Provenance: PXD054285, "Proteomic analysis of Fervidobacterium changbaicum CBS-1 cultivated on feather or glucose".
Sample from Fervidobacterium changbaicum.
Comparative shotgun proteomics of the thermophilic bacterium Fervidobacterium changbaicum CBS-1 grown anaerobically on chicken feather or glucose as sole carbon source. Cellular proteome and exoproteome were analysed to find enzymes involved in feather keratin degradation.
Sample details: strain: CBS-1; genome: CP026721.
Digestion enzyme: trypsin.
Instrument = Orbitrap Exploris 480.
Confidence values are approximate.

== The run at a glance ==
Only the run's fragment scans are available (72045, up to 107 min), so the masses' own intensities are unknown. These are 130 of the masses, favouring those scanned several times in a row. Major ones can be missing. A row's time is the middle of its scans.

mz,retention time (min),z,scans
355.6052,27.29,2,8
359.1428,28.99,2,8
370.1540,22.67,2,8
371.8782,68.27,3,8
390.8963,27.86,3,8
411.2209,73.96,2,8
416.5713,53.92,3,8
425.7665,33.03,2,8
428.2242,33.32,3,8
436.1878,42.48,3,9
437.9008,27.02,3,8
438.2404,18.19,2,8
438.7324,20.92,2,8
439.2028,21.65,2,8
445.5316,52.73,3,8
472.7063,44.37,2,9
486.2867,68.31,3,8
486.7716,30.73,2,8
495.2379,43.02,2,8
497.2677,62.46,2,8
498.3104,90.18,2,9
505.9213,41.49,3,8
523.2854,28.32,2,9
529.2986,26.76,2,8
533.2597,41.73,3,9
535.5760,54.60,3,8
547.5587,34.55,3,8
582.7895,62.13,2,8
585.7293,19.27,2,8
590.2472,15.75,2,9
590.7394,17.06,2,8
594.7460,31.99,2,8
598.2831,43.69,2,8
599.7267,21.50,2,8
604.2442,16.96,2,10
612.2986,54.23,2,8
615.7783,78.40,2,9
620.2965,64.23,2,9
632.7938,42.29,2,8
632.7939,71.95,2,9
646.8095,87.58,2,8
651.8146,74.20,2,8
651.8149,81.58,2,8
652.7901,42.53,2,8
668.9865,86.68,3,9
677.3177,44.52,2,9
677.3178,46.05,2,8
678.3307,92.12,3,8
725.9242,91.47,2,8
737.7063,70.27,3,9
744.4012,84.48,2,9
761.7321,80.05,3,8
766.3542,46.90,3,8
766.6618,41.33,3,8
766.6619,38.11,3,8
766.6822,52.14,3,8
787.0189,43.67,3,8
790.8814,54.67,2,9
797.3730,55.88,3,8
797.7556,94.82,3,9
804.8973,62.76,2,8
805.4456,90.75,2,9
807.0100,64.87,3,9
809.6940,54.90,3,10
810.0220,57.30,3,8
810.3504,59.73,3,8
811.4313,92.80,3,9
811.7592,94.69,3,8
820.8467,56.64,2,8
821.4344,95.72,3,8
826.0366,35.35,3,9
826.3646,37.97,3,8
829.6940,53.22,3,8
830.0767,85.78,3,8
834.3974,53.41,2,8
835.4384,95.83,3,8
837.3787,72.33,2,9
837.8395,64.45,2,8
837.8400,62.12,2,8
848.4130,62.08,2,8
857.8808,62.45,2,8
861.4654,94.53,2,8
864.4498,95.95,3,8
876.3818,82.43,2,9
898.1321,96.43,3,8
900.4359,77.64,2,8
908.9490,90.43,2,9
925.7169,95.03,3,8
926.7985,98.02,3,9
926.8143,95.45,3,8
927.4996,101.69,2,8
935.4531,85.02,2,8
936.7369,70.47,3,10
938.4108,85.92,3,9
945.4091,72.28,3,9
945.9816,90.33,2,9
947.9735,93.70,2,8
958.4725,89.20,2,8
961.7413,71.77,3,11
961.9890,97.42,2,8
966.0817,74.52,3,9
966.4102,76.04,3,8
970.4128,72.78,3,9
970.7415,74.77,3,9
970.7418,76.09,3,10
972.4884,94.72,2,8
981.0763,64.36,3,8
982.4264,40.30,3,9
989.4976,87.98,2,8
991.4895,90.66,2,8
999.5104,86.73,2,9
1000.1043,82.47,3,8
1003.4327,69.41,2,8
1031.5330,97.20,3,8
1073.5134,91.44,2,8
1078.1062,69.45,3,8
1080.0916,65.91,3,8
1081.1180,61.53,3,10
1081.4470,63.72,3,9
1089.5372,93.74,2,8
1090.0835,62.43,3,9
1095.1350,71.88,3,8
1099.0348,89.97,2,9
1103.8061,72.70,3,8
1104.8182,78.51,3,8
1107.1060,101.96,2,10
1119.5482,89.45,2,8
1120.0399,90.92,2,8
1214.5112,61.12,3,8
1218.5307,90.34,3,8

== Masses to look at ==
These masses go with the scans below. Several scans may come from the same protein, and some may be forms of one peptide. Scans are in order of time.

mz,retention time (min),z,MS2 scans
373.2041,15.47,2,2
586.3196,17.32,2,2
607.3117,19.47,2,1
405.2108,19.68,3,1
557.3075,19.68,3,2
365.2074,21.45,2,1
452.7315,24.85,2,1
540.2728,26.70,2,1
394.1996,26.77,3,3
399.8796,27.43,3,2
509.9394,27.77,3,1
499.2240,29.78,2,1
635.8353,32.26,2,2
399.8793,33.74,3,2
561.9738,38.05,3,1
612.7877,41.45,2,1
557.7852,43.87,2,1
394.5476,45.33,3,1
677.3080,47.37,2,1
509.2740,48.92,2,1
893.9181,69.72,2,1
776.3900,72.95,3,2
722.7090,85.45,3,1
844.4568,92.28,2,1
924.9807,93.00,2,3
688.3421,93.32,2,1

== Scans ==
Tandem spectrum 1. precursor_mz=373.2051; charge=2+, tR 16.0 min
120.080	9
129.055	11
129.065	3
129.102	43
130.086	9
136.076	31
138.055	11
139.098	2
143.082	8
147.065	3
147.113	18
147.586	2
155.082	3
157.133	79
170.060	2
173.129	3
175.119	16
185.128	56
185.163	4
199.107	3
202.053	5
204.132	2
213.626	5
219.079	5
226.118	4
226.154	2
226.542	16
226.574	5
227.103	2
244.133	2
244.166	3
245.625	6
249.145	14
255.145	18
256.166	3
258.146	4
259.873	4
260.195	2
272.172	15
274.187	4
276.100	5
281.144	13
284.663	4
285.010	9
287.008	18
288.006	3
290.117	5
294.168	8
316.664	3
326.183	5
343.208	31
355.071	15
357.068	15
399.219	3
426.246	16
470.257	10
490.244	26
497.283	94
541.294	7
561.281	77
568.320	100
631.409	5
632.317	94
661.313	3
Ranking: {"IAAM[Oxidation]APR": "very high"}
Source protein: Elongation factor Ts (tsf, A0AAE5XDG2)
Peak identities: {"175.119": "y1", "272.172": "y2", "343.208": "y3", "490.244": "y4", "245.625": "y4++", "561.281": "y5", "281.144": "y5++", "632.317": "y6", "316.664": "y6++", "185.128": "b2", "256.166": "b3", "255.145": "y2-NH3", "326.183": "y3-NH3", "426.246": "y4-CH4SO", "213.626": "y4-CH4SO++", "497.283": "y5-CH4SO", "249.145": "y5-CH4SO++", "568.320": "y6-CH4SO", "284.663": "y6-CH4SO++", "157.133": "a2", "143.082": "int(AA)", "219.079": "int(AM[Oxidation])", "290.117": "int(AAM[Oxidation])"}

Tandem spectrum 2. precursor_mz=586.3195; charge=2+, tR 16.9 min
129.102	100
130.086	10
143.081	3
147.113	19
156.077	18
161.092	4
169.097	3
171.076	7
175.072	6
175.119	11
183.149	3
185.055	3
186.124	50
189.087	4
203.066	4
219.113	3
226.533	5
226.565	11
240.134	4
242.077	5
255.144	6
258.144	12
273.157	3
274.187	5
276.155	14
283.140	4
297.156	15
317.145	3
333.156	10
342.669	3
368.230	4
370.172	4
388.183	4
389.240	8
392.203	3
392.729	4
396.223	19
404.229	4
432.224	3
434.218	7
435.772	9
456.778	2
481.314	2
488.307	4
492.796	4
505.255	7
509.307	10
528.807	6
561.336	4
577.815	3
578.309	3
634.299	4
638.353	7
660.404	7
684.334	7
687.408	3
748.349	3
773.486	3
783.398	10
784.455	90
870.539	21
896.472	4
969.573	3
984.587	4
Ranking: {"DSGKPAQVIEK": "very high"}
Source protein: Elongation factor Ts (tsf, A0AAE5XDG2)
Peak identities: {"147.113": "y1", "276.155": "y2", "389.240": "y3", "488.307": "y4", "687.408": "y6", "784.455": "y7", "392.729": "y7++", "456.778": "y8++", "969.573": "y9", "528.807": "y10++", "203.066": "b2", "388.183": "b4", "684.334": "b7", "342.669": "b7++", "783.398": "b8", "392.203": "b8++", "129.102": "y1-H2O", "130.086": "y1-NH3", "258.144": "y2-H2O", "185.055": "b2-H2O", "242.077": "b3-H2O", "370.172": "b4-H2O", "175.072": "a2", "255.144": "int(SGK-H2O)", "273.157": "int(SGK)", "297.156": "int(PAQ)", "396.223": "int(PAQV)", "509.307": "int(PAQVI)", "638.353": "int(PAQVIE)"}

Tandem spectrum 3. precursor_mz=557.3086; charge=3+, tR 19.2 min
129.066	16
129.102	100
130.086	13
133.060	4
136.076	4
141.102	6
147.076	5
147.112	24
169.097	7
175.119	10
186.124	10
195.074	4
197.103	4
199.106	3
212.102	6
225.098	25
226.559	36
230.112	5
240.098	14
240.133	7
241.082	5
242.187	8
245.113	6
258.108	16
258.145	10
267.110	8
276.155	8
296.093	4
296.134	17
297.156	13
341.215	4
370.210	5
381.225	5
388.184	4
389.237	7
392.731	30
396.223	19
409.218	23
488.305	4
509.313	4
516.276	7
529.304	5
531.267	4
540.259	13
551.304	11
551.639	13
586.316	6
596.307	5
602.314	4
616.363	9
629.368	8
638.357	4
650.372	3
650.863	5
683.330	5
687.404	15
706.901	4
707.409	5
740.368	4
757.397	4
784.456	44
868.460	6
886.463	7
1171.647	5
Relative to scan 2, the neutral mass is about 498.28 Da heavier. The peaks in common include scan 2's y1, y2, y3, y4, y6, y7 and y7++. Shifted by that mass: scan 2's b4 to 886.463 (b8 here).
Ranking: {"EQLKDSGKPAQVIEK": "very high"}
Source protein: Elongation factor Ts (tsf, A0AAE5XDG2)
Peak identities: {"147.112": "y1", "276.155": "y2", "389.237": "y3", "488.305": "y4", "616.363": "y5", "687.404": "y6", "784.456": "y7", "392.731": "y7++", "1171.647": "y11", "586.316": "y11++", "650.372": "y12++", "706.901": "y13++", "258.108": "b2", "886.463": "b8", "129.102": "y1-H2O", "130.086": "y1-NH3", "258.145": "y2-H2O", "240.098": "b2-H2O", "241.082": "b2-NH3", "596.307": "b5-H2O", "683.330": "b6-H2O", "740.368": "b7-H2O", "868.460": "b8-H2O", "230.112": "a2", "551.304": "prec-H2O+++", "551.639": "prec-NH3+++", "297.156": "int(PAQ)", "341.215": "int(QVI)", "370.210": "int(SGKP)", "388.184": "int(KDSG)", "396.223": "int(PAQV)", "707.409": "y13++ M+1"}

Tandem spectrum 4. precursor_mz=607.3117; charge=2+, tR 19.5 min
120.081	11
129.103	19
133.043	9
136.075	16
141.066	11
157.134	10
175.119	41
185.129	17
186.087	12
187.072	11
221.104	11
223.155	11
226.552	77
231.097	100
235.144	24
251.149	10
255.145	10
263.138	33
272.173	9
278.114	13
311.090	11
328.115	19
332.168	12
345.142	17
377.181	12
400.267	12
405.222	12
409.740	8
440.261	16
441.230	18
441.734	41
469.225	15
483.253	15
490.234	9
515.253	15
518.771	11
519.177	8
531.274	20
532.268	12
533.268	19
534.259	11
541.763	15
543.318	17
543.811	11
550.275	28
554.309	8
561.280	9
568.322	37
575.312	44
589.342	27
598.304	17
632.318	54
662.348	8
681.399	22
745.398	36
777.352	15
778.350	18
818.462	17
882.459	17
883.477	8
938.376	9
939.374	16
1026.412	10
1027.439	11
Against scan 1, the neutral mass is about 468.21 Da heavier. Recurring here: scan 1's b2, y1, y2, y5 and y6. Shifted by that mass, divided by the ion's charge: scan 1's y5++ to 515.253 (y9++ here).
Ranking: {"IAM[Oxidation]HIAAM[Oxidation]APR": "very high"}
Source protein: Elongation factor Ts (tsf, A0AAE5XDG2)
Peak identities: {"175.119": "y1", "272.173": "y2", "561.280": "y5", "632.318": "y6", "745.398": "y7", "882.459": "y8", "441.734": "y8++", "515.253": "y9++", "185.129": "b2", "332.168": "b3", "469.225": "b4", "255.145": "y2-NH3", "568.322": "y6-CH4SO", "681.399": "y7-CH4SO", "818.462": "y8-CH4SO", "483.253": "y9-CH4SO++", "405.222": "b4-CH4SO", "589.342": "b6-CH4SO", "157.134": "a2", "441.230": "a4", "575.312": "prec-CH4SO++", "598.304": "prec-H2O++"}

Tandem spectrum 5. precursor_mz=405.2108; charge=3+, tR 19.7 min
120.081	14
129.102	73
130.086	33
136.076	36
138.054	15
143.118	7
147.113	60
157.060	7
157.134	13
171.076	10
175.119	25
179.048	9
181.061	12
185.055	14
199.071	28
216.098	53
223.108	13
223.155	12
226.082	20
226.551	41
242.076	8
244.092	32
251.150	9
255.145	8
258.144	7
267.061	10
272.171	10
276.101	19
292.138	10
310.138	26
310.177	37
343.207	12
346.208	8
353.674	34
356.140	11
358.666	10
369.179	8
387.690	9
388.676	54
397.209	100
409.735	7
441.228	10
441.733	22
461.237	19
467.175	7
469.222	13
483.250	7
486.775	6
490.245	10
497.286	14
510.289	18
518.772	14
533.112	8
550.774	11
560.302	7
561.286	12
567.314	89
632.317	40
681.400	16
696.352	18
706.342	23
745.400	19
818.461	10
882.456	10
The same neutral mass as scan 4, in a different charge state and at about the same time. Shared peaks include that scan's b4, y1, y2, y6, y7, y8 and y8++.
Ranking: {"IAM[Oxidation]HIAAM[Oxidation]APR": "very high"}
Source protein: Elongation factor Ts (tsf, A0AAE5XDG2)
Peak identities: {"175.119": "y1", "272.171": "y2", "343.207": "y3", "490.245": "y4", "632.317": "y6", "745.400": "y7", "882.456": "y8", "441.733": "y8++", "550.774": "y10++", "469.222": "b4", "255.145": "y2-NH3", "681.400": "y7-CH4SO", "818.461": "y8-CH4SO", "409.735": "y8-CH4SO++", "518.772": "y10-CH4SO++", "157.134": "a2", "441.228": "a4"}

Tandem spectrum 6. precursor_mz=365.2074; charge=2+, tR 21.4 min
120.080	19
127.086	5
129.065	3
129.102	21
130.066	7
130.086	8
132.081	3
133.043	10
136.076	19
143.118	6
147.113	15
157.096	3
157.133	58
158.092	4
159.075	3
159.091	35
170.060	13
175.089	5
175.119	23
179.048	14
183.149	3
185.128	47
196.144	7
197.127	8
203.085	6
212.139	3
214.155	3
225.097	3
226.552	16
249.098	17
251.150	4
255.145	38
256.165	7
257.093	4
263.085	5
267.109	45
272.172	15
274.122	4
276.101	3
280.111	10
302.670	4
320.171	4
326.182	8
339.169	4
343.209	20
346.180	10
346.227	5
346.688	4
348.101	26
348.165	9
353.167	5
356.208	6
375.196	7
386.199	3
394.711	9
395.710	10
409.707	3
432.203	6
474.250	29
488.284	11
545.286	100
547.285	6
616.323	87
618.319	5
Against scan 1, this peptide measures about 16.00 Da lighter. The peaks in common include that scan's b2, b3, y1, y2 and y3. Moved by the same mass: scan 1's y4 to 474.250, y5 to 545.286, y6 to 616.323.
Ranking: {"IAAMAPR": "very high"}
Source protein: Elongation factor Ts (tsf, A0AAE5XDG2)
Peak identities: {"175.119": "y1", "272.172": "y2", "343.209": "y3", "474.250": "y4", "545.286": "y5", "616.323": "y6", "185.128": "b2", "256.165": "b3", "158.092": "y1-NH3", "255.145": "y2-NH3", "326.182": "y3-NH3", "157.133": "a2", "175.089": "int(AM-CO)", "203.085": "int(AM)", "274.122": "int(AAM)"}

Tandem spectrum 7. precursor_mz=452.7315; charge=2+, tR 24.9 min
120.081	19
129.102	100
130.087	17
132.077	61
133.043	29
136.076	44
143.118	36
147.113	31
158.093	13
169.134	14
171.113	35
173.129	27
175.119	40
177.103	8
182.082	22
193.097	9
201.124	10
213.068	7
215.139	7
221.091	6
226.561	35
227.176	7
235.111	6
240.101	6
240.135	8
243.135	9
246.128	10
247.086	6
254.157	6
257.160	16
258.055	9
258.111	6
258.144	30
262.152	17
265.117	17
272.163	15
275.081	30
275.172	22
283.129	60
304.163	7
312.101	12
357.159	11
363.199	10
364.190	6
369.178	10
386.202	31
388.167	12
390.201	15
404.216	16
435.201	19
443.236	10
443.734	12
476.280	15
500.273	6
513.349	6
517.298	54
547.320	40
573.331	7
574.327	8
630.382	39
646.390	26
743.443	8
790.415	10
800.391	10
Ranking: {"NC[Carbamidomethyl]LLEQK": "very high"}
Source protein: Elongation factor Ts (tsf, A0AAE5XDG2)
Peak identities: {"147.113": "y1", "275.172": "y2", "404.216": "y3", "517.298": "y4", "630.382": "y5", "790.415": "y6", "275.081": "b2", "388.167": "b3", "129.102": "y1-H2O", "130.087": "y1-NH3", "257.160": "y2-H2O", "258.144": "y2-NH3", "386.202": "y3-H2O", "500.273": "y4-NH3", "258.055": "b2-NH3", "247.086": "a2", "133.043": "imm(C(cam))"}

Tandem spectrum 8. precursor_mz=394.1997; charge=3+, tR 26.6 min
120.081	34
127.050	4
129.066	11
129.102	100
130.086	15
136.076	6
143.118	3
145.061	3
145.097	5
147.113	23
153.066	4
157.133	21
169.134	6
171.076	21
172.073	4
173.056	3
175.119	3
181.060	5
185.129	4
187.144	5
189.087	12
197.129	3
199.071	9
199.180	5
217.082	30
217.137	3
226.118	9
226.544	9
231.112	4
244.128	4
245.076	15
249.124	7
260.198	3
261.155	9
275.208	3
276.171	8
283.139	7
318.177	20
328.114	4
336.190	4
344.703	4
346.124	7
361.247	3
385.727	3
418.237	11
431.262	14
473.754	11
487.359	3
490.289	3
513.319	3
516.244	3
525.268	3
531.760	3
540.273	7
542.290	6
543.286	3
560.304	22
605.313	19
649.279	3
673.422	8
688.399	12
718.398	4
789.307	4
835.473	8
Ranking: {"TDEFKELGNK": "very high"}
Source protein: Elongation factor Ts (tsf, A0AAE5XDG2)
Peak identities: {"147.113": "y1", "261.155": "y2", "318.177": "y3", "431.262": "y4", "560.304": "y5", "688.399": "y6", "344.703": "y6++", "835.473": "y7", "418.237": "y7++", "540.273": "y9++", "217.082": "b2", "346.124": "b3", "129.102": "y1-H2O", "130.086": "y1-NH3", "244.128": "y2-NH3", "542.290": "y5-H2O", "336.190": "y6-NH3++", "473.754": "y8-H2O++", "531.760": "y9-NH3++", "199.071": "b2-H2O", "328.114": "b3-H2O", "189.087": "a2", "172.073": "int(GN)", "245.076": "int(DE)", "276.171": "int(FK)", "120.081": "imm(F)"}

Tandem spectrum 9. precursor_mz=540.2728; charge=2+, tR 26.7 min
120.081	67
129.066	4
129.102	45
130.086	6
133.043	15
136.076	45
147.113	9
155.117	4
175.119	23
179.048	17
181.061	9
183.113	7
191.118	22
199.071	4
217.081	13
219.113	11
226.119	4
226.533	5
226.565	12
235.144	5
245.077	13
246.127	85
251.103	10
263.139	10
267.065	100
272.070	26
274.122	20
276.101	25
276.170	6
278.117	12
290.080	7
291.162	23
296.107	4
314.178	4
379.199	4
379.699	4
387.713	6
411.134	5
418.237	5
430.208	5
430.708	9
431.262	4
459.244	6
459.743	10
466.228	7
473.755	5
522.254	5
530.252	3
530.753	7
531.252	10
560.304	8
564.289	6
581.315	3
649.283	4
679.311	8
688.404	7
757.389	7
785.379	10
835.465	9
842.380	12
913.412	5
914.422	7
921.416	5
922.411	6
Against scan 8, the neutral mass is about 101.05 Da lighter. The peaks in common include that scan's y1, y4, y5, y6, y7 and y7++. Shifted by that mass: that scan's b3 to 245.077 (b2 here).
Ranking: {"DEFKELGNK": "moderate"}
Source protein: Elongation factor Ts (tsf, A0AAE5XDG2), if the peptide is right
Peak identities: {"147.113": "y1", "431.262": "y4", "560.304": "y5", "688.404": "y6", "835.465": "y7", "418.237": "y7++", "245.077": "b2", "649.283": "b5", "129.102": "y1-H2O", "130.086": "y1-NH3", "473.755": "y8-H2O++", "217.081": "a2", "120.081": "imm(F)"}

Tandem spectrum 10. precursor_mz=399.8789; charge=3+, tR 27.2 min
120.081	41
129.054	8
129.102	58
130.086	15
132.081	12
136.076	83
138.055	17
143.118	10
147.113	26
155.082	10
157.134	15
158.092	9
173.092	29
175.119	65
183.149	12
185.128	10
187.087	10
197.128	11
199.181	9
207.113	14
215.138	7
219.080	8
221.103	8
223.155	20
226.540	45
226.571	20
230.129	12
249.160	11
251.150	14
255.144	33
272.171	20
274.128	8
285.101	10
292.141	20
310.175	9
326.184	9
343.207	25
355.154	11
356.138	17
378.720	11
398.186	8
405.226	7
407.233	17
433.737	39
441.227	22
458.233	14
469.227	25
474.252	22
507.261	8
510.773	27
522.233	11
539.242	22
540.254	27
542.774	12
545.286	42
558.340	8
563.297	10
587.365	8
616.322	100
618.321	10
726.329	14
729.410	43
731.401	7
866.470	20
Compared with scan 4, the neutral mass is about 15.99 Da lighter. The peaks in common include scan 4's b2, b4, y1 and y2. Moved by the same mass, divided by the ion's charge: scan 4's y5 to 545.286, y6 to 616.322, y7 to 729.410, y8 to 866.470, y8++ to 433.737.
Ranking: {"IAM[Oxidation]HIAAMAPR": "very high"}
Source protein: Elongation factor Ts (tsf, A0AAE5XDG2)
Peak identities: {"175.119": "y1", "272.171": "y2", "343.207": "y3", "474.252": "y4", "545.286": "y5", "616.322": "y6", "729.410": "y7", "866.470": "y8", "433.737": "y8++", "507.261": "y9++", "542.774": "y10++", "185.128": "b2", "469.227": "b4", "158.092": "y1-NH3", "255.144": "y2-NH3", "326.184": "y3-NH3", "510.773": "y10-CH4SO++", "405.226": "b4-CH4SO", "157.134": "a2", "441.227": "a4", "356.138": "int(AM[Oxidation]H)", "398.186": "int(M[Oxidation]HI)"}

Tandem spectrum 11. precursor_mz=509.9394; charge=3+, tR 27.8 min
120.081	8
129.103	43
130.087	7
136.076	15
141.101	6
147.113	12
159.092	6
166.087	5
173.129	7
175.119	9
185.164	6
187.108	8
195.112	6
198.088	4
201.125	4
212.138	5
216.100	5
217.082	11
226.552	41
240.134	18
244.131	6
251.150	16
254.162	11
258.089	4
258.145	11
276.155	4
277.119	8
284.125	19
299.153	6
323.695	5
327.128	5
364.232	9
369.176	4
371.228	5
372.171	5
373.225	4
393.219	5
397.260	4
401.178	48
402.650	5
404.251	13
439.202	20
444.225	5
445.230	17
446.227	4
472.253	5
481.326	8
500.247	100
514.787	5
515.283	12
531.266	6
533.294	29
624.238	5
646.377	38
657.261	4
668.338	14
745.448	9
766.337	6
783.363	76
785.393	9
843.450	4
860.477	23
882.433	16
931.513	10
Ranking: {"REDVPADVIEKEK": "very high"}
Source protein: Elongation factor Ts (tsf, A0AAE5XDG2)
Peak identities: {"147.113": "y1", "276.155": "y2", "404.251": "y3", "533.294": "y4", "646.377": "y5", "323.695": "y5++", "745.448": "y6", "373.225": "y6++", "860.477": "y7", "931.513": "y8", "514.787": "y9++", "401.178": "b3", "500.247": "b4", "299.153": "b5++", "668.338": "b6", "783.363": "b7", "882.433": "b8", "129.103": "y1-H2O", "130.087": "y1-NH3", "258.145": "y2-H2O", "515.283": "y4-H2O", "843.450": "y7-NH3", "766.337": "b7-NH3", "472.253": "a4", "284.125": "int(PAD)", "371.228": "int(IEK)"}

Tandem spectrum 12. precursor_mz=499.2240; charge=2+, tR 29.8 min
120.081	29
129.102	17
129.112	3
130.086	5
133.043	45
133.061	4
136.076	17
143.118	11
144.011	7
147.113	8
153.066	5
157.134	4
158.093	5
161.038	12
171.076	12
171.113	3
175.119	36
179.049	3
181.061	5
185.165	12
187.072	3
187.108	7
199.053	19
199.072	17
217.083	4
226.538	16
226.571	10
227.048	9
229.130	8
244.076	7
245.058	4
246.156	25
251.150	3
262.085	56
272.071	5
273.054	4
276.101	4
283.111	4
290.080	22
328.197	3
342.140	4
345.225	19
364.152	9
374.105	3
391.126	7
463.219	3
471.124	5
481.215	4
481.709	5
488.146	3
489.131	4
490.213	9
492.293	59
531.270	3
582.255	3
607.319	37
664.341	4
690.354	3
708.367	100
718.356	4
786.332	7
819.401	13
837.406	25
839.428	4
Ranking: {"C[Carbamidomethyl]ETDFVAR": "very high"}
Source protein: Elongation factor Ts (tsf, A0AAE5XDG2)
Peak identities: {"175.119": "y1", "246.156": "y2", "345.225": "y3", "492.293": "y4", "607.319": "y5", "708.367": "y6", "837.406": "y7", "290.080": "b2", "391.126": "b3", "158.093": "y1-NH3", "229.130": "y2-NH3", "328.197": "y3-NH3", "690.354": "y6-H2O", "819.401": "y7-H2O", "272.071": "b2-H2O", "488.146": "b4-H2O", "133.043": "a1", "262.085": "a2", "490.213": "prec-H2O++", "143.118": "int(VA-CO)", "171.113": "int(VA)", "199.072": "int(TD-H2O)", "217.083": "int(TD)", "364.152": "int(TDF)", "463.219": "int(TDFV)", "120.081": "imm(F)", "129.112": "imm(R)"}

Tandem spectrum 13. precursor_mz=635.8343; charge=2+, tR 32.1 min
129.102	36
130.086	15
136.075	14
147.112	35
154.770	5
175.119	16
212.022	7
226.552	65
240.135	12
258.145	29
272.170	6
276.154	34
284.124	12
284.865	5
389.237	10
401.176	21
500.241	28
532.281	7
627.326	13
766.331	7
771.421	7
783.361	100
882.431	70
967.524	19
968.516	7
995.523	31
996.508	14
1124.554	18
Against scan 11, the neutral mass is about 257.14 Da lighter. Shared peaks include scan 11's b3, b4, b7, b8, y1 and y2. Moved by the same mass: that scan's y5 to 389.237 (y3 here).
Ranking: {"REDVPADVIEK": "high"}
Source protein: Elongation factor Ts (tsf, A0AAE5XDG2)
Peak identities: {"147.112": "y1", "276.154": "y2", "389.237": "y3", "771.421": "y7", "401.176": "b3", "500.241": "b4", "783.361": "b7", "882.431": "b8", "1124.554": "b10", "129.102": "y1-H2O", "130.086": "y1-NH3", "258.145": "y2-H2O", "766.331": "b7-NH3", "627.326": "prec-NH3++", "284.124": "int(PAD)"}

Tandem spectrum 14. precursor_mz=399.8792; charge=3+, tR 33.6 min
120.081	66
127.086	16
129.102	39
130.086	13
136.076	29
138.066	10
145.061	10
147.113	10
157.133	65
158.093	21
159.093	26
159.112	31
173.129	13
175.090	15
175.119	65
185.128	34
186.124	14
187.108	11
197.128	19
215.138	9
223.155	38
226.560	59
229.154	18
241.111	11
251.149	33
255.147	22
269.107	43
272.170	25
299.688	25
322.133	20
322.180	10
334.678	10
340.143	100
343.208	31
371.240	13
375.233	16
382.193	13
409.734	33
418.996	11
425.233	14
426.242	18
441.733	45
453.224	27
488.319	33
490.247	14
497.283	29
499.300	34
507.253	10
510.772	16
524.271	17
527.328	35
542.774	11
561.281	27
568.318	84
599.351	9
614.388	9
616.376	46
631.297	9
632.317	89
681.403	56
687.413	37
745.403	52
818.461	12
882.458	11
Same precursor as scan 10, but 6 min later. A modification may sit on another residue here, which would move the fragments between the two sites. Shared peaks include scan 10's b2, y1, y2, y3, y9++ and y10++.
Ranking: {"IAMHIAAM[Oxidation]APR": "very high"}
Source protein: Elongation factor Ts (tsf, A0AAE5XDG2)
Peak identities: {"175.119": "y1", "272.170": "y2", "343.208": "y3", "490.247": "y4", "561.281": "y5", "632.317": "y6", "745.403": "y7", "882.458": "y8", "441.733": "y8++", "507.253": "y9++", "542.774": "y10++", "185.128": "b2", "453.224": "b4", "158.093": "y1-NH3", "255.147": "y2-NH3", "426.242": "y4-CH4SO", "497.283": "y5-CH4SO", "568.318": "y6-CH4SO", "681.403": "y7-CH4SO", "818.461": "y8-CH4SO", "409.734": "y8-CH4SO++", "510.772": "y10-CH4SO++", "157.133": "a2", "425.233": "a4", "340.143": "int(AMH)", "382.193": "int(MHI)"}

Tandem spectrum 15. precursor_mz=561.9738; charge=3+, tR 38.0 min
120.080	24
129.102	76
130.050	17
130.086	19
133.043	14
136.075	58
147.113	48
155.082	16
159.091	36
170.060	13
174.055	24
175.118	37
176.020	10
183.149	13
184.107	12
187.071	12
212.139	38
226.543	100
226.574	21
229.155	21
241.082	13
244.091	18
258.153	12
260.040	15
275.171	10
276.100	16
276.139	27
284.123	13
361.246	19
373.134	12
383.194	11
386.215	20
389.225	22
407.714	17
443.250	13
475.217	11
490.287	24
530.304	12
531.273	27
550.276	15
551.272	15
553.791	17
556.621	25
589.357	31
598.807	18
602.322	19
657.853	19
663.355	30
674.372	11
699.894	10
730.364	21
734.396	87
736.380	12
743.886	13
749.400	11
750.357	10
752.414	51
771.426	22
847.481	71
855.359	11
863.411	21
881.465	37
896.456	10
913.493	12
Against scan 13, this peptide measures about 413.25 Da heavier. Recurring here: scan 13's y1 and y7. Moved by the same mass: scan 13's b4 to 913.493 (b7 here).
Ranking: {"WVKREDVPADVIEK": "high"}
Source protein: Elongation factor Ts (tsf, A0AAE5XDG2)
Peak identities: {"147.113": "y1", "674.372": "y6", "771.426": "y7", "386.215": "y7++", "407.714": "b6++", "913.493": "b7", "598.807": "b10++", "129.102": "y1-H2O", "130.086": "y1-NH3", "896.456": "b7-NH3", "159.091": "imm(W)"}

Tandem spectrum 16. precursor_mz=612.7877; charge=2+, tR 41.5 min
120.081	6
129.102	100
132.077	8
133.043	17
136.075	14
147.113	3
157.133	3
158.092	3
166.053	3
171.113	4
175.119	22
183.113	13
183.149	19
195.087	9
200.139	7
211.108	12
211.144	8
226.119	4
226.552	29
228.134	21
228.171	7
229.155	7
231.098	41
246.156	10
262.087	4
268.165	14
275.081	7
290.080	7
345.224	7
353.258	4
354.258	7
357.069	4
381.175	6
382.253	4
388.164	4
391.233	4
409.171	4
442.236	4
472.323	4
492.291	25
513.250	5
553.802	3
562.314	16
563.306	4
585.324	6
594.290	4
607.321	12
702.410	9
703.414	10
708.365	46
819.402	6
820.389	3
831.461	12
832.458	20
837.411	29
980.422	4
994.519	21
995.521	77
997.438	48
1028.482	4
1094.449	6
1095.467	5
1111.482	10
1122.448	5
Compared with scan 12, the neutral mass is about 227.13 Da heavier. Recurring here: scan 12's y1, y2, y3, y4, y5, y6 and y7.
Ranking: {"LNC[Carbamidomethyl]ETDFVAR": "very high"}
Source protein: Elongation factor Ts (tsf, A0AAE5XDG2)
Peak identities: {"175.119": "y1", "246.156": "y2", "345.224": "y3", "492.291": "y4", "607.321": "y5", "708.365": "y6", "837.411": "y7", "997.438": "y8", "1111.482": "y9", "228.134": "b2", "388.164": "b3", "158.092": "y1-NH3", "819.402": "y7-H2O", "820.389": "y7-NH3", "1094.449": "y9-NH3", "211.108": "b2-NH3", "200.139": "a2", "120.081": "imm(F)", "133.043": "imm(C(cam))"}

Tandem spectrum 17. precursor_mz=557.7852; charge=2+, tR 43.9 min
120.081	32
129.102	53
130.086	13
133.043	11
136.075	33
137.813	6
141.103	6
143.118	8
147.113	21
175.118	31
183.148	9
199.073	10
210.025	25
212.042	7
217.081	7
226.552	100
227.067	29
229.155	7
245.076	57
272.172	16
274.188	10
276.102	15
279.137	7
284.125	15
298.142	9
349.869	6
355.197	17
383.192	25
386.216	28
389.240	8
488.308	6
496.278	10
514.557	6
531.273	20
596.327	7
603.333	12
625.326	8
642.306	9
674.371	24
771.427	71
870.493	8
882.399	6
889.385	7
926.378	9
Relative to scan 13, this peptide measures about 156.10 Da lighter. Shared peaks include scan 13's y1, y3 and y7. Moved by the same mass: that scan's b3 to 245.076 (b2 here).
Ranking: {"EDVPADVIEK": "very high"}
Source protein: Elongation factor Ts (tsf, A0AAE5XDG2)
Peak identities: {"147.113": "y1", "389.240": "y3", "488.308": "y4", "603.333": "y5", "674.371": "y6", "771.427": "y7", "386.216": "y7++", "870.493": "y8", "245.076": "b2", "129.102": "y1-H2O", "130.086": "y1-NH3", "227.067": "b2-H2O", "217.081": "a2", "284.125": "int(PAD)", "383.192": "int(DVPA)", "496.278": "int(PADVI)"}

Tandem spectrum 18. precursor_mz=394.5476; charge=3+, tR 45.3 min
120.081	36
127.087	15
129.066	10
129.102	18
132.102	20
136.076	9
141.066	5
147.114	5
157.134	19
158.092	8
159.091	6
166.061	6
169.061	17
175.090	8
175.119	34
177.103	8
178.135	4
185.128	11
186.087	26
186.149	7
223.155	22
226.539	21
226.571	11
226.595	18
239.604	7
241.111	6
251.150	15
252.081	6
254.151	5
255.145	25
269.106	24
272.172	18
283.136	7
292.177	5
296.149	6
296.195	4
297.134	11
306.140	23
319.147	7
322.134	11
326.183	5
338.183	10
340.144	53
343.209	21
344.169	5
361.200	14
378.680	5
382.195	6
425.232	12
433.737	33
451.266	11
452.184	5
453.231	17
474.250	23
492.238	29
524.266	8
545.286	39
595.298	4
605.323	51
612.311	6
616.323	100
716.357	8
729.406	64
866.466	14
Against scan 10, this peptide measures about 15.99 Da lighter. The peaks in common include that scan's y2, y3, y4, y5, y6, y7, y8 and y8++. Moved by the same mass: scan 10's b4 to 453.231.
Ranking: {"IAMHIAAMAPR": "very high"}
Source protein: Elongation factor Ts (tsf, A0AAE5XDG2)
Peak identities: {"175.119": "y1", "272.172": "y2", "343.209": "y3", "474.250": "y4", "545.286": "y5", "616.323": "y6", "729.406": "y7", "866.466": "y8", "433.737": "y8++", "185.128": "b2", "453.231": "b4", "158.092": "y1-NH3", "255.145": "y2-NH3", "326.183": "y3-NH3", "157.134": "a2", "425.232": "a4", "223.155": "int(HI-CO)", "241.111": "int(MH-CO)", "251.150": "int(HI)", "269.106": "int(MH)", "340.144": "int(AMH)"}

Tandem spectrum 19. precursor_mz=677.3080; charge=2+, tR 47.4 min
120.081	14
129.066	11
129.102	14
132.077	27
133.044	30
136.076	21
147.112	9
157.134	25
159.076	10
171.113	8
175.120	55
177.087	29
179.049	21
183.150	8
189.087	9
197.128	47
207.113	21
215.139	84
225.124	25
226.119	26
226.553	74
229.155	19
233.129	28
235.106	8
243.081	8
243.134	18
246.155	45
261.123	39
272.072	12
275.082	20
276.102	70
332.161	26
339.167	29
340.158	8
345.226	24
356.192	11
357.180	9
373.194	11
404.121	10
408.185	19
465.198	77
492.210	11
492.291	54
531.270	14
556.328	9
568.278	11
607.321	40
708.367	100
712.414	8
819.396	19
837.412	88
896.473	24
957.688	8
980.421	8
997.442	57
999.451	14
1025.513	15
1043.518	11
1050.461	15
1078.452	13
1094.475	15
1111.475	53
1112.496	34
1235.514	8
Compared with scan 16, the neutral mass is about 129.04 Da heavier. The peaks in common include scan 16's y2, y3, y4, y5, y6, y7, y8 and y9. Shifted by that mass: that scan's b2 to 357.180 (b3 here).
Ranking: {"ELNC[Carbamidomethyl]ETDFVAR": "very high"}
Source protein: Elongation factor Ts (tsf, A0AAE5XDG2)
Peak identities: {"175.120": "y1", "246.155": "y2", "345.226": "y3", "492.291": "y4", "607.321": "y5", "708.367": "y6", "837.412": "y7", "997.442": "y8", "1111.475": "y9", "243.134": "b2", "357.180": "b3", "819.396": "y7-H2O", "980.421": "y8-NH3", "225.124": "b2-H2O", "339.167": "b3-H2O", "215.139": "a2", "171.113": "int(VA)", "275.082": "int(NC[Carbamidomethyl])", "404.121": "int(NC[Carbamidomethyl]E)", "120.081": "imm(F)", "133.044": "imm(C(cam))"}

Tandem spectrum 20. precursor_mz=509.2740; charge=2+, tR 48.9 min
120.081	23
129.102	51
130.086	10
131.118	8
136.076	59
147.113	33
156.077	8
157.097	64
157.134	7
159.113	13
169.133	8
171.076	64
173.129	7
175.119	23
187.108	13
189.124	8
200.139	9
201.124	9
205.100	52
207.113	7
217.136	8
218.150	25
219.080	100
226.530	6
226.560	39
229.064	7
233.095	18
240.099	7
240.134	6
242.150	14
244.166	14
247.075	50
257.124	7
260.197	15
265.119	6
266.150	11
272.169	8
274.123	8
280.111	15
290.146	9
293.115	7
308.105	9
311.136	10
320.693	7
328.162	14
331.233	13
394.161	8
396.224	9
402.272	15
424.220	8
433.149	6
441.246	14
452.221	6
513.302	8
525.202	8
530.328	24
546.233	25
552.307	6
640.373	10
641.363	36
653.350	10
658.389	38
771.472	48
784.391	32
Ranking: {"DMIQQAIAK": "very high"}
Source protein: Elongation factor Ts (tsf, A0AAE5XDG2)
Peak identities: {"147.113": "y1", "218.150": "y2", "331.233": "y3", "402.272": "y4", "530.328": "y5", "658.389": "y6", "771.472": "y7", "247.075": "b2", "129.102": "y1-H2O", "130.086": "y1-NH3", "200.139": "y2-H2O", "201.124": "y2-NH3", "513.302": "y5-NH3", "641.363": "y6-NH3", "229.064": "b2-H2O", "219.080": "a2", "328.162": "int(QQA)", "441.246": "int(IQQA)"}

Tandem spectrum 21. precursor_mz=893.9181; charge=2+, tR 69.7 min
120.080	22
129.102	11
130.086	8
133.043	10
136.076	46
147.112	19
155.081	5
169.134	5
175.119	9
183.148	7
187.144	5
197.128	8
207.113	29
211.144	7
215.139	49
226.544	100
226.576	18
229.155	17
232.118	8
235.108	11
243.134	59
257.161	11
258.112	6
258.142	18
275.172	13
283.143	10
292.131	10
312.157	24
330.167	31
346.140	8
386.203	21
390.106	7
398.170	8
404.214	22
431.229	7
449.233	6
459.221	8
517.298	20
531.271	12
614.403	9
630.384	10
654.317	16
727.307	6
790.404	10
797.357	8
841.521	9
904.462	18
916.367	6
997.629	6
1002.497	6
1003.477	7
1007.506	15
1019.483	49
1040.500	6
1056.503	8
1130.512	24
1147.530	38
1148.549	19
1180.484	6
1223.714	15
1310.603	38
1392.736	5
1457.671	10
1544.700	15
Relative to scan 7, this peptide measures about 882.37 Da heavier. Shared peaks include scan 7's y1, y2, y3, y4, y5 and y6.
Ranking: {"LESFYQDNC[Carbamidomethyl]LLEQK": "very high"}
Source protein: Elongation factor Ts (tsf, A0AAE5XDG2)
Peak identities: {"147.112": "y1", "275.172": "y2", "404.214": "y3", "517.298": "y4", "630.384": "y5", "790.404": "y6", "904.462": "y7", "1019.483": "y8", "1147.530": "y9", "1310.603": "y10", "1457.671": "y11", "1544.700": "y12", "243.134": "b2", "330.167": "b3", "129.102": "y1-H2O", "130.086": "y1-NH3", "257.161": "y2-H2O", "258.142": "y2-NH3", "386.203": "y3-H2O", "1130.512": "y9-NH3", "312.157": "b3-H2O", "459.221": "b4-H2O", "215.139": "a2", "207.113": "int(SF-CO)", "235.108": "int(SF)", "292.131": "int(YQ)", "390.106": "int(DNC[Carbamidomethyl])", "398.170": "int(SFY)", "120.080": "imm(F)", "133.043": "imm(C(cam))", "136.076": "imm(Y)"}

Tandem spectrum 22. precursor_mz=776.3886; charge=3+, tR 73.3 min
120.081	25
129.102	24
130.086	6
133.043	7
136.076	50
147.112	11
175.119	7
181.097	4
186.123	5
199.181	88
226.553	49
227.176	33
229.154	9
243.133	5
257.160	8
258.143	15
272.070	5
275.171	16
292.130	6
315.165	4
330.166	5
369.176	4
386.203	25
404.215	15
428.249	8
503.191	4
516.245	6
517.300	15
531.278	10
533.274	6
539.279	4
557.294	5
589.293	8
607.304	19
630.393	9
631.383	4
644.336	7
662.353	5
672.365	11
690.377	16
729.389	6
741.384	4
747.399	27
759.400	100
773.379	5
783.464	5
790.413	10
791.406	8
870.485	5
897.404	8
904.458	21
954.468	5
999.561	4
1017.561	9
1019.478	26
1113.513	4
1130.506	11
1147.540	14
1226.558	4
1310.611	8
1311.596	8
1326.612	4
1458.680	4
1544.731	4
Against scan 21, this peptide measures about 540.32 Da heavier. Recurring here: scan 21's y4, y5, y6, y7, y8, y9, y10 and y12. Shifted by that mass: scan 21's b2 to 783.464 (b7 here), b3 to 870.485 (b8 here).
Ranking: {"IIEGKLESFYQDNC[Carbamidomethyl]LLEQK": "very high"}
Source protein: Elongation factor Ts (tsf, A0AAE5XDG2)
Peak identities: {"147.112": "y1", "275.171": "y2", "404.215": "y3", "517.300": "y4", "630.393": "y5", "790.413": "y6", "904.458": "y7", "1019.478": "y8", "1147.540": "y9", "1310.611": "y10", "1544.731": "y12", "227.176": "b2", "783.464": "b7", "870.485": "b8", "1017.561": "b9", "129.102": "y1-H2O", "130.086": "y1-NH3", "257.160": "y2-H2O", "258.143": "y2-NH3", "386.203": "y3-H2O", "773.379": "y6-NH3", "1130.506": "y9-NH3", "999.561": "b9-H2O", "199.181": "a2", "186.123": "int(GK)", "243.133": "int(IE)", "292.130": "int(YQ)", "315.165": "int(EGK)", "330.166": "int(LES)", "428.249": "int(IEGK)", "503.191": "int(DNC[Carbamidomethyl]L)", "516.245": "int(C[Carbamidomethyl]LLE)", "120.081": "imm(F)", "133.043": "imm(C(cam))", "136.076": "imm(Y)"}

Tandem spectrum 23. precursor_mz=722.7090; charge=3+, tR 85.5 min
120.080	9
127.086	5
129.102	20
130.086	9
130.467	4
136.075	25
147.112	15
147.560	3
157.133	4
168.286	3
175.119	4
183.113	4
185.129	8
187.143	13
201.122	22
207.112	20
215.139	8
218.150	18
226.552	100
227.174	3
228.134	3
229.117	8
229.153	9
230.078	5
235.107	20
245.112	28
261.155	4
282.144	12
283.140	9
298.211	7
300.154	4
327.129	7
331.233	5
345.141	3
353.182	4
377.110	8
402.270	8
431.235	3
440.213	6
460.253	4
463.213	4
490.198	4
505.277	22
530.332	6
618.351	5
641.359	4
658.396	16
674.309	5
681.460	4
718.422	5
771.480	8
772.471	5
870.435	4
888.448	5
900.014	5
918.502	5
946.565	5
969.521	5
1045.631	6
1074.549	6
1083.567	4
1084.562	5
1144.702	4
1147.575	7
Against scan 20, the neutral mass is about 1148.57 Da heavier. The peaks in common include that scan's y1, y2, y3, y4 and y5.
Ranking: {"YALDQTITINDM[Oxidation]IQQAIAK": "very high"}
Source protein: Elongation factor Ts (tsf, A0AAE5XDG2)
Peak identities: {"147.112": "y1", "218.150": "y2", "331.233": "y3", "402.270": "y4", "530.332": "y5", "918.502": "y8", "1147.575": "y10", "235.107": "b2", "463.213": "b4", "129.102": "y1-H2O", "130.086": "y1-NH3", "201.122": "y2-NH3", "641.359": "y6-NH3", "674.309": "b6-H2O", "888.448": "b8-H2O", "207.112": "a2", "300.154": "int(ALD)", "327.129": "int(DQT-H2O)", "345.141": "int(DQT)", "377.110": "int(NDM[Oxidation])", "490.198": "int(INDM[Oxidation])", "136.075": "imm(Y)"}

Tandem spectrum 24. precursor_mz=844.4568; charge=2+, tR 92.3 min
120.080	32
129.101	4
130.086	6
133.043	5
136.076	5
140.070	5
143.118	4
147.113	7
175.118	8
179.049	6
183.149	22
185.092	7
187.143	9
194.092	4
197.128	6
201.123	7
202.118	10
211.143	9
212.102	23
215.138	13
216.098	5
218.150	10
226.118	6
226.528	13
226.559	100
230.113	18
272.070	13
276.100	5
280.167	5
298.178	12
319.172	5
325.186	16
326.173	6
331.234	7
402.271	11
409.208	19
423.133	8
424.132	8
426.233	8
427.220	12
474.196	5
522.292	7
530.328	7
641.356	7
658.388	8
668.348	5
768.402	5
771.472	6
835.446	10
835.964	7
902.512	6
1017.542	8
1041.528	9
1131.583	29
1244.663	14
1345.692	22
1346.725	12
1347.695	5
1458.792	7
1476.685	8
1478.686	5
Compared with scan 20, this peptide measures about 670.37 Da heavier. Shared peaks include that scan's y1, y2, y3, y4, y5, y6 and y7.
Ranking: {"QTITINDMIQQAIAK": "very high"}
Source protein: Elongation factor Ts (tsf, A0AAE5XDG2)
Peak identities: {"147.113": "y1", "218.150": "y2", "331.234": "y3", "402.271": "y4", "530.328": "y5", "658.388": "y6", "771.472": "y7", "902.512": "y8", "1017.542": "y9", "1131.583": "y10", "1244.663": "y11", "1458.792": "y13", "230.113": "b2", "129.101": "y1-H2O", "130.086": "y1-NH3", "201.123": "y2-NH3", "641.356": "y6-NH3", "212.102": "b2-H2O", "325.186": "b3-H2O", "326.173": "b3-NH3", "426.233": "b4-H2O", "427.220": "b4-NH3", "202.118": "a2", "835.446": "prec-H2O++", "187.143": "int(TI-CO)", "197.128": "int(TI-H2O)", "215.138": "int(TI)"}

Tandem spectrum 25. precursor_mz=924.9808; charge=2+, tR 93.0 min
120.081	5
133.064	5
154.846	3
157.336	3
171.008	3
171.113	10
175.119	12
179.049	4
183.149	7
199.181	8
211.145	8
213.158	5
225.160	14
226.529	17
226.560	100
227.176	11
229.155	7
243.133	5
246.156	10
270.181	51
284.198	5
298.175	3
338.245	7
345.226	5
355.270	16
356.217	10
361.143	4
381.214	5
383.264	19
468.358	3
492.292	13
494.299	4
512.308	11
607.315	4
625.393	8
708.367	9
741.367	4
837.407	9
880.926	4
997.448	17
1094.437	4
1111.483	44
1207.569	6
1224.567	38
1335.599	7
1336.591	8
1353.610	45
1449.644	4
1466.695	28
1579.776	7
Against scan 19, this peptide measures about 495.35 Da heavier. Shared peaks include that scan's y2, y3, y4, y5, y6, y7, y8 and y9.
Ranking: {"IGVLLELNC[Carbamidomethyl]ETDFVAR": "very high"}
Source protein: Elongation factor Ts (tsf, A0AAE5XDG2)
Peak identities: {"175.119": "y1", "246.156": "y2", "345.226": "y3", "492.292": "y4", "607.315": "y5", "708.367": "y6", "837.407": "y7", "997.448": "y8", "1111.483": "y9", "1224.567": "y10", "1353.610": "y11", "1466.695": "y12", "1579.776": "y13", "171.113": "b2", "270.181": "b3", "383.264": "b4", "625.393": "b6", "1335.599": "y11-H2O", "1336.591": "y11-NH3", "355.270": "a4", "199.181": "int(LL-CO)", "213.158": "int(VL)", "227.176": "int(LL)", "243.133": "int(LE)", "356.217": "int(LLE)", "120.081": "imm(F)"}

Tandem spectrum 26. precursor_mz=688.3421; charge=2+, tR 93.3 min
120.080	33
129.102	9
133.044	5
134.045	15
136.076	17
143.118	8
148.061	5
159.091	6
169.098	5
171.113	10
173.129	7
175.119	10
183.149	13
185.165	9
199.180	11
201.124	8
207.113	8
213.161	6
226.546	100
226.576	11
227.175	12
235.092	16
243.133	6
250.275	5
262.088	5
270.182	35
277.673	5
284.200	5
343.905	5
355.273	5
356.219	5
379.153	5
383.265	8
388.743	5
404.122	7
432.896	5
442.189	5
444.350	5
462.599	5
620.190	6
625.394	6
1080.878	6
Compared with scan 25, this peptide measures about 473.28 Da lighter. The peaks in common include scan 25's b2, b3, b4 and b6. Moved by the same mass: that scan's y6 to 235.092 (y2 here).
Ranking: {"IGVLLELNC[Carbamidomethyl]ETD": "very high"}
Source protein: Elongation factor Ts (tsf, A0AAE5XDG2)
Peak identities: {"134.045": "y1", "235.092": "y2", "171.113": "b2", "270.182": "b3", "383.265": "b4", "625.394": "b6", "143.118": "a2", "355.273": "a4", "356.219": "int(LLE)", "404.122": "int(NC[Carbamidomethyl]E)", "133.044": "imm(C(cam))"}

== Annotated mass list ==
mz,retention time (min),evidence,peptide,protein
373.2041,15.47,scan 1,IAAM[Oxidation]APR,tsf
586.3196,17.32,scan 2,DSGKPAQVIEK,tsf
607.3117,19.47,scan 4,IAM[Oxidation]HIAAM[Oxidation]APR,tsf
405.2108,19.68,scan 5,IAM[Oxidation]HIAAM[Oxidation]APR,tsf
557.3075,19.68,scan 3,EQLKDSGKPAQVIEK,tsf
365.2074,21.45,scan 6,IAAMAPR,tsf
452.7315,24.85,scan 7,NC[Carbamidomethyl]LLEQK,tsf
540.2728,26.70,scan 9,DEFKELGNK (uncertain),"tsf, if the peptide is right"
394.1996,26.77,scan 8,TDEFKELGNK,tsf
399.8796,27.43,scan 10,IAM[Oxidation]HIAAMAPR,tsf
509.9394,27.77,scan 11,REDVPADVIEKEK,tsf
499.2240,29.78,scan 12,C[Carbamidomethyl]ETDFVAR,tsf
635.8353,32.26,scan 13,REDVPADVIEK,tsf
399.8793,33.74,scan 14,IAMHIAAM[Oxidation]APR,tsf
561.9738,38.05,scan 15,WVKREDVPADVIEK,tsf
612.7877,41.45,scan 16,LNC[Carbamidomethyl]ETDFVAR,tsf
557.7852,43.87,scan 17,EDVPADVIEK,tsf
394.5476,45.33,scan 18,IAMHIAAMAPR,tsf
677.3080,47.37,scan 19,ELNC[Carbamidomethyl]ETDFVAR,tsf
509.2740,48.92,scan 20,DMIQQAIAK,tsf
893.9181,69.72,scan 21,LESFYQDNC[Carbamidomethyl]LLEQK,tsf
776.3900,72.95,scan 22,IIEGKLESFYQDNC[Carbamidomethyl]LLEQK,tsf
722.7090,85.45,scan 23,YALDQTITINDM[Oxidation]IQQAIAK,tsf
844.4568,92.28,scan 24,QTITINDMIQQAIAK,tsf
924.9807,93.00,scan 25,IGVLLELNC[Carbamidomethyl]ETDFVAR,tsf
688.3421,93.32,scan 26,IGVLLELNC[Carbamidomethyl]ETD,tsf

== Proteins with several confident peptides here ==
- Scans 1, 2, 3, 4, 5, 6, 7, 8, 10, 11, 12, 13, 14, 15, 16, 17, 18, 19, 20, 21, 22, 23, 24, 25 and 26: 20 peptides of Elongation factor Ts (tsf, A0AAE5XDG2). These scans cover residues 71-123 and 128-180 of its 197 residues. Scan 9 may belong here too.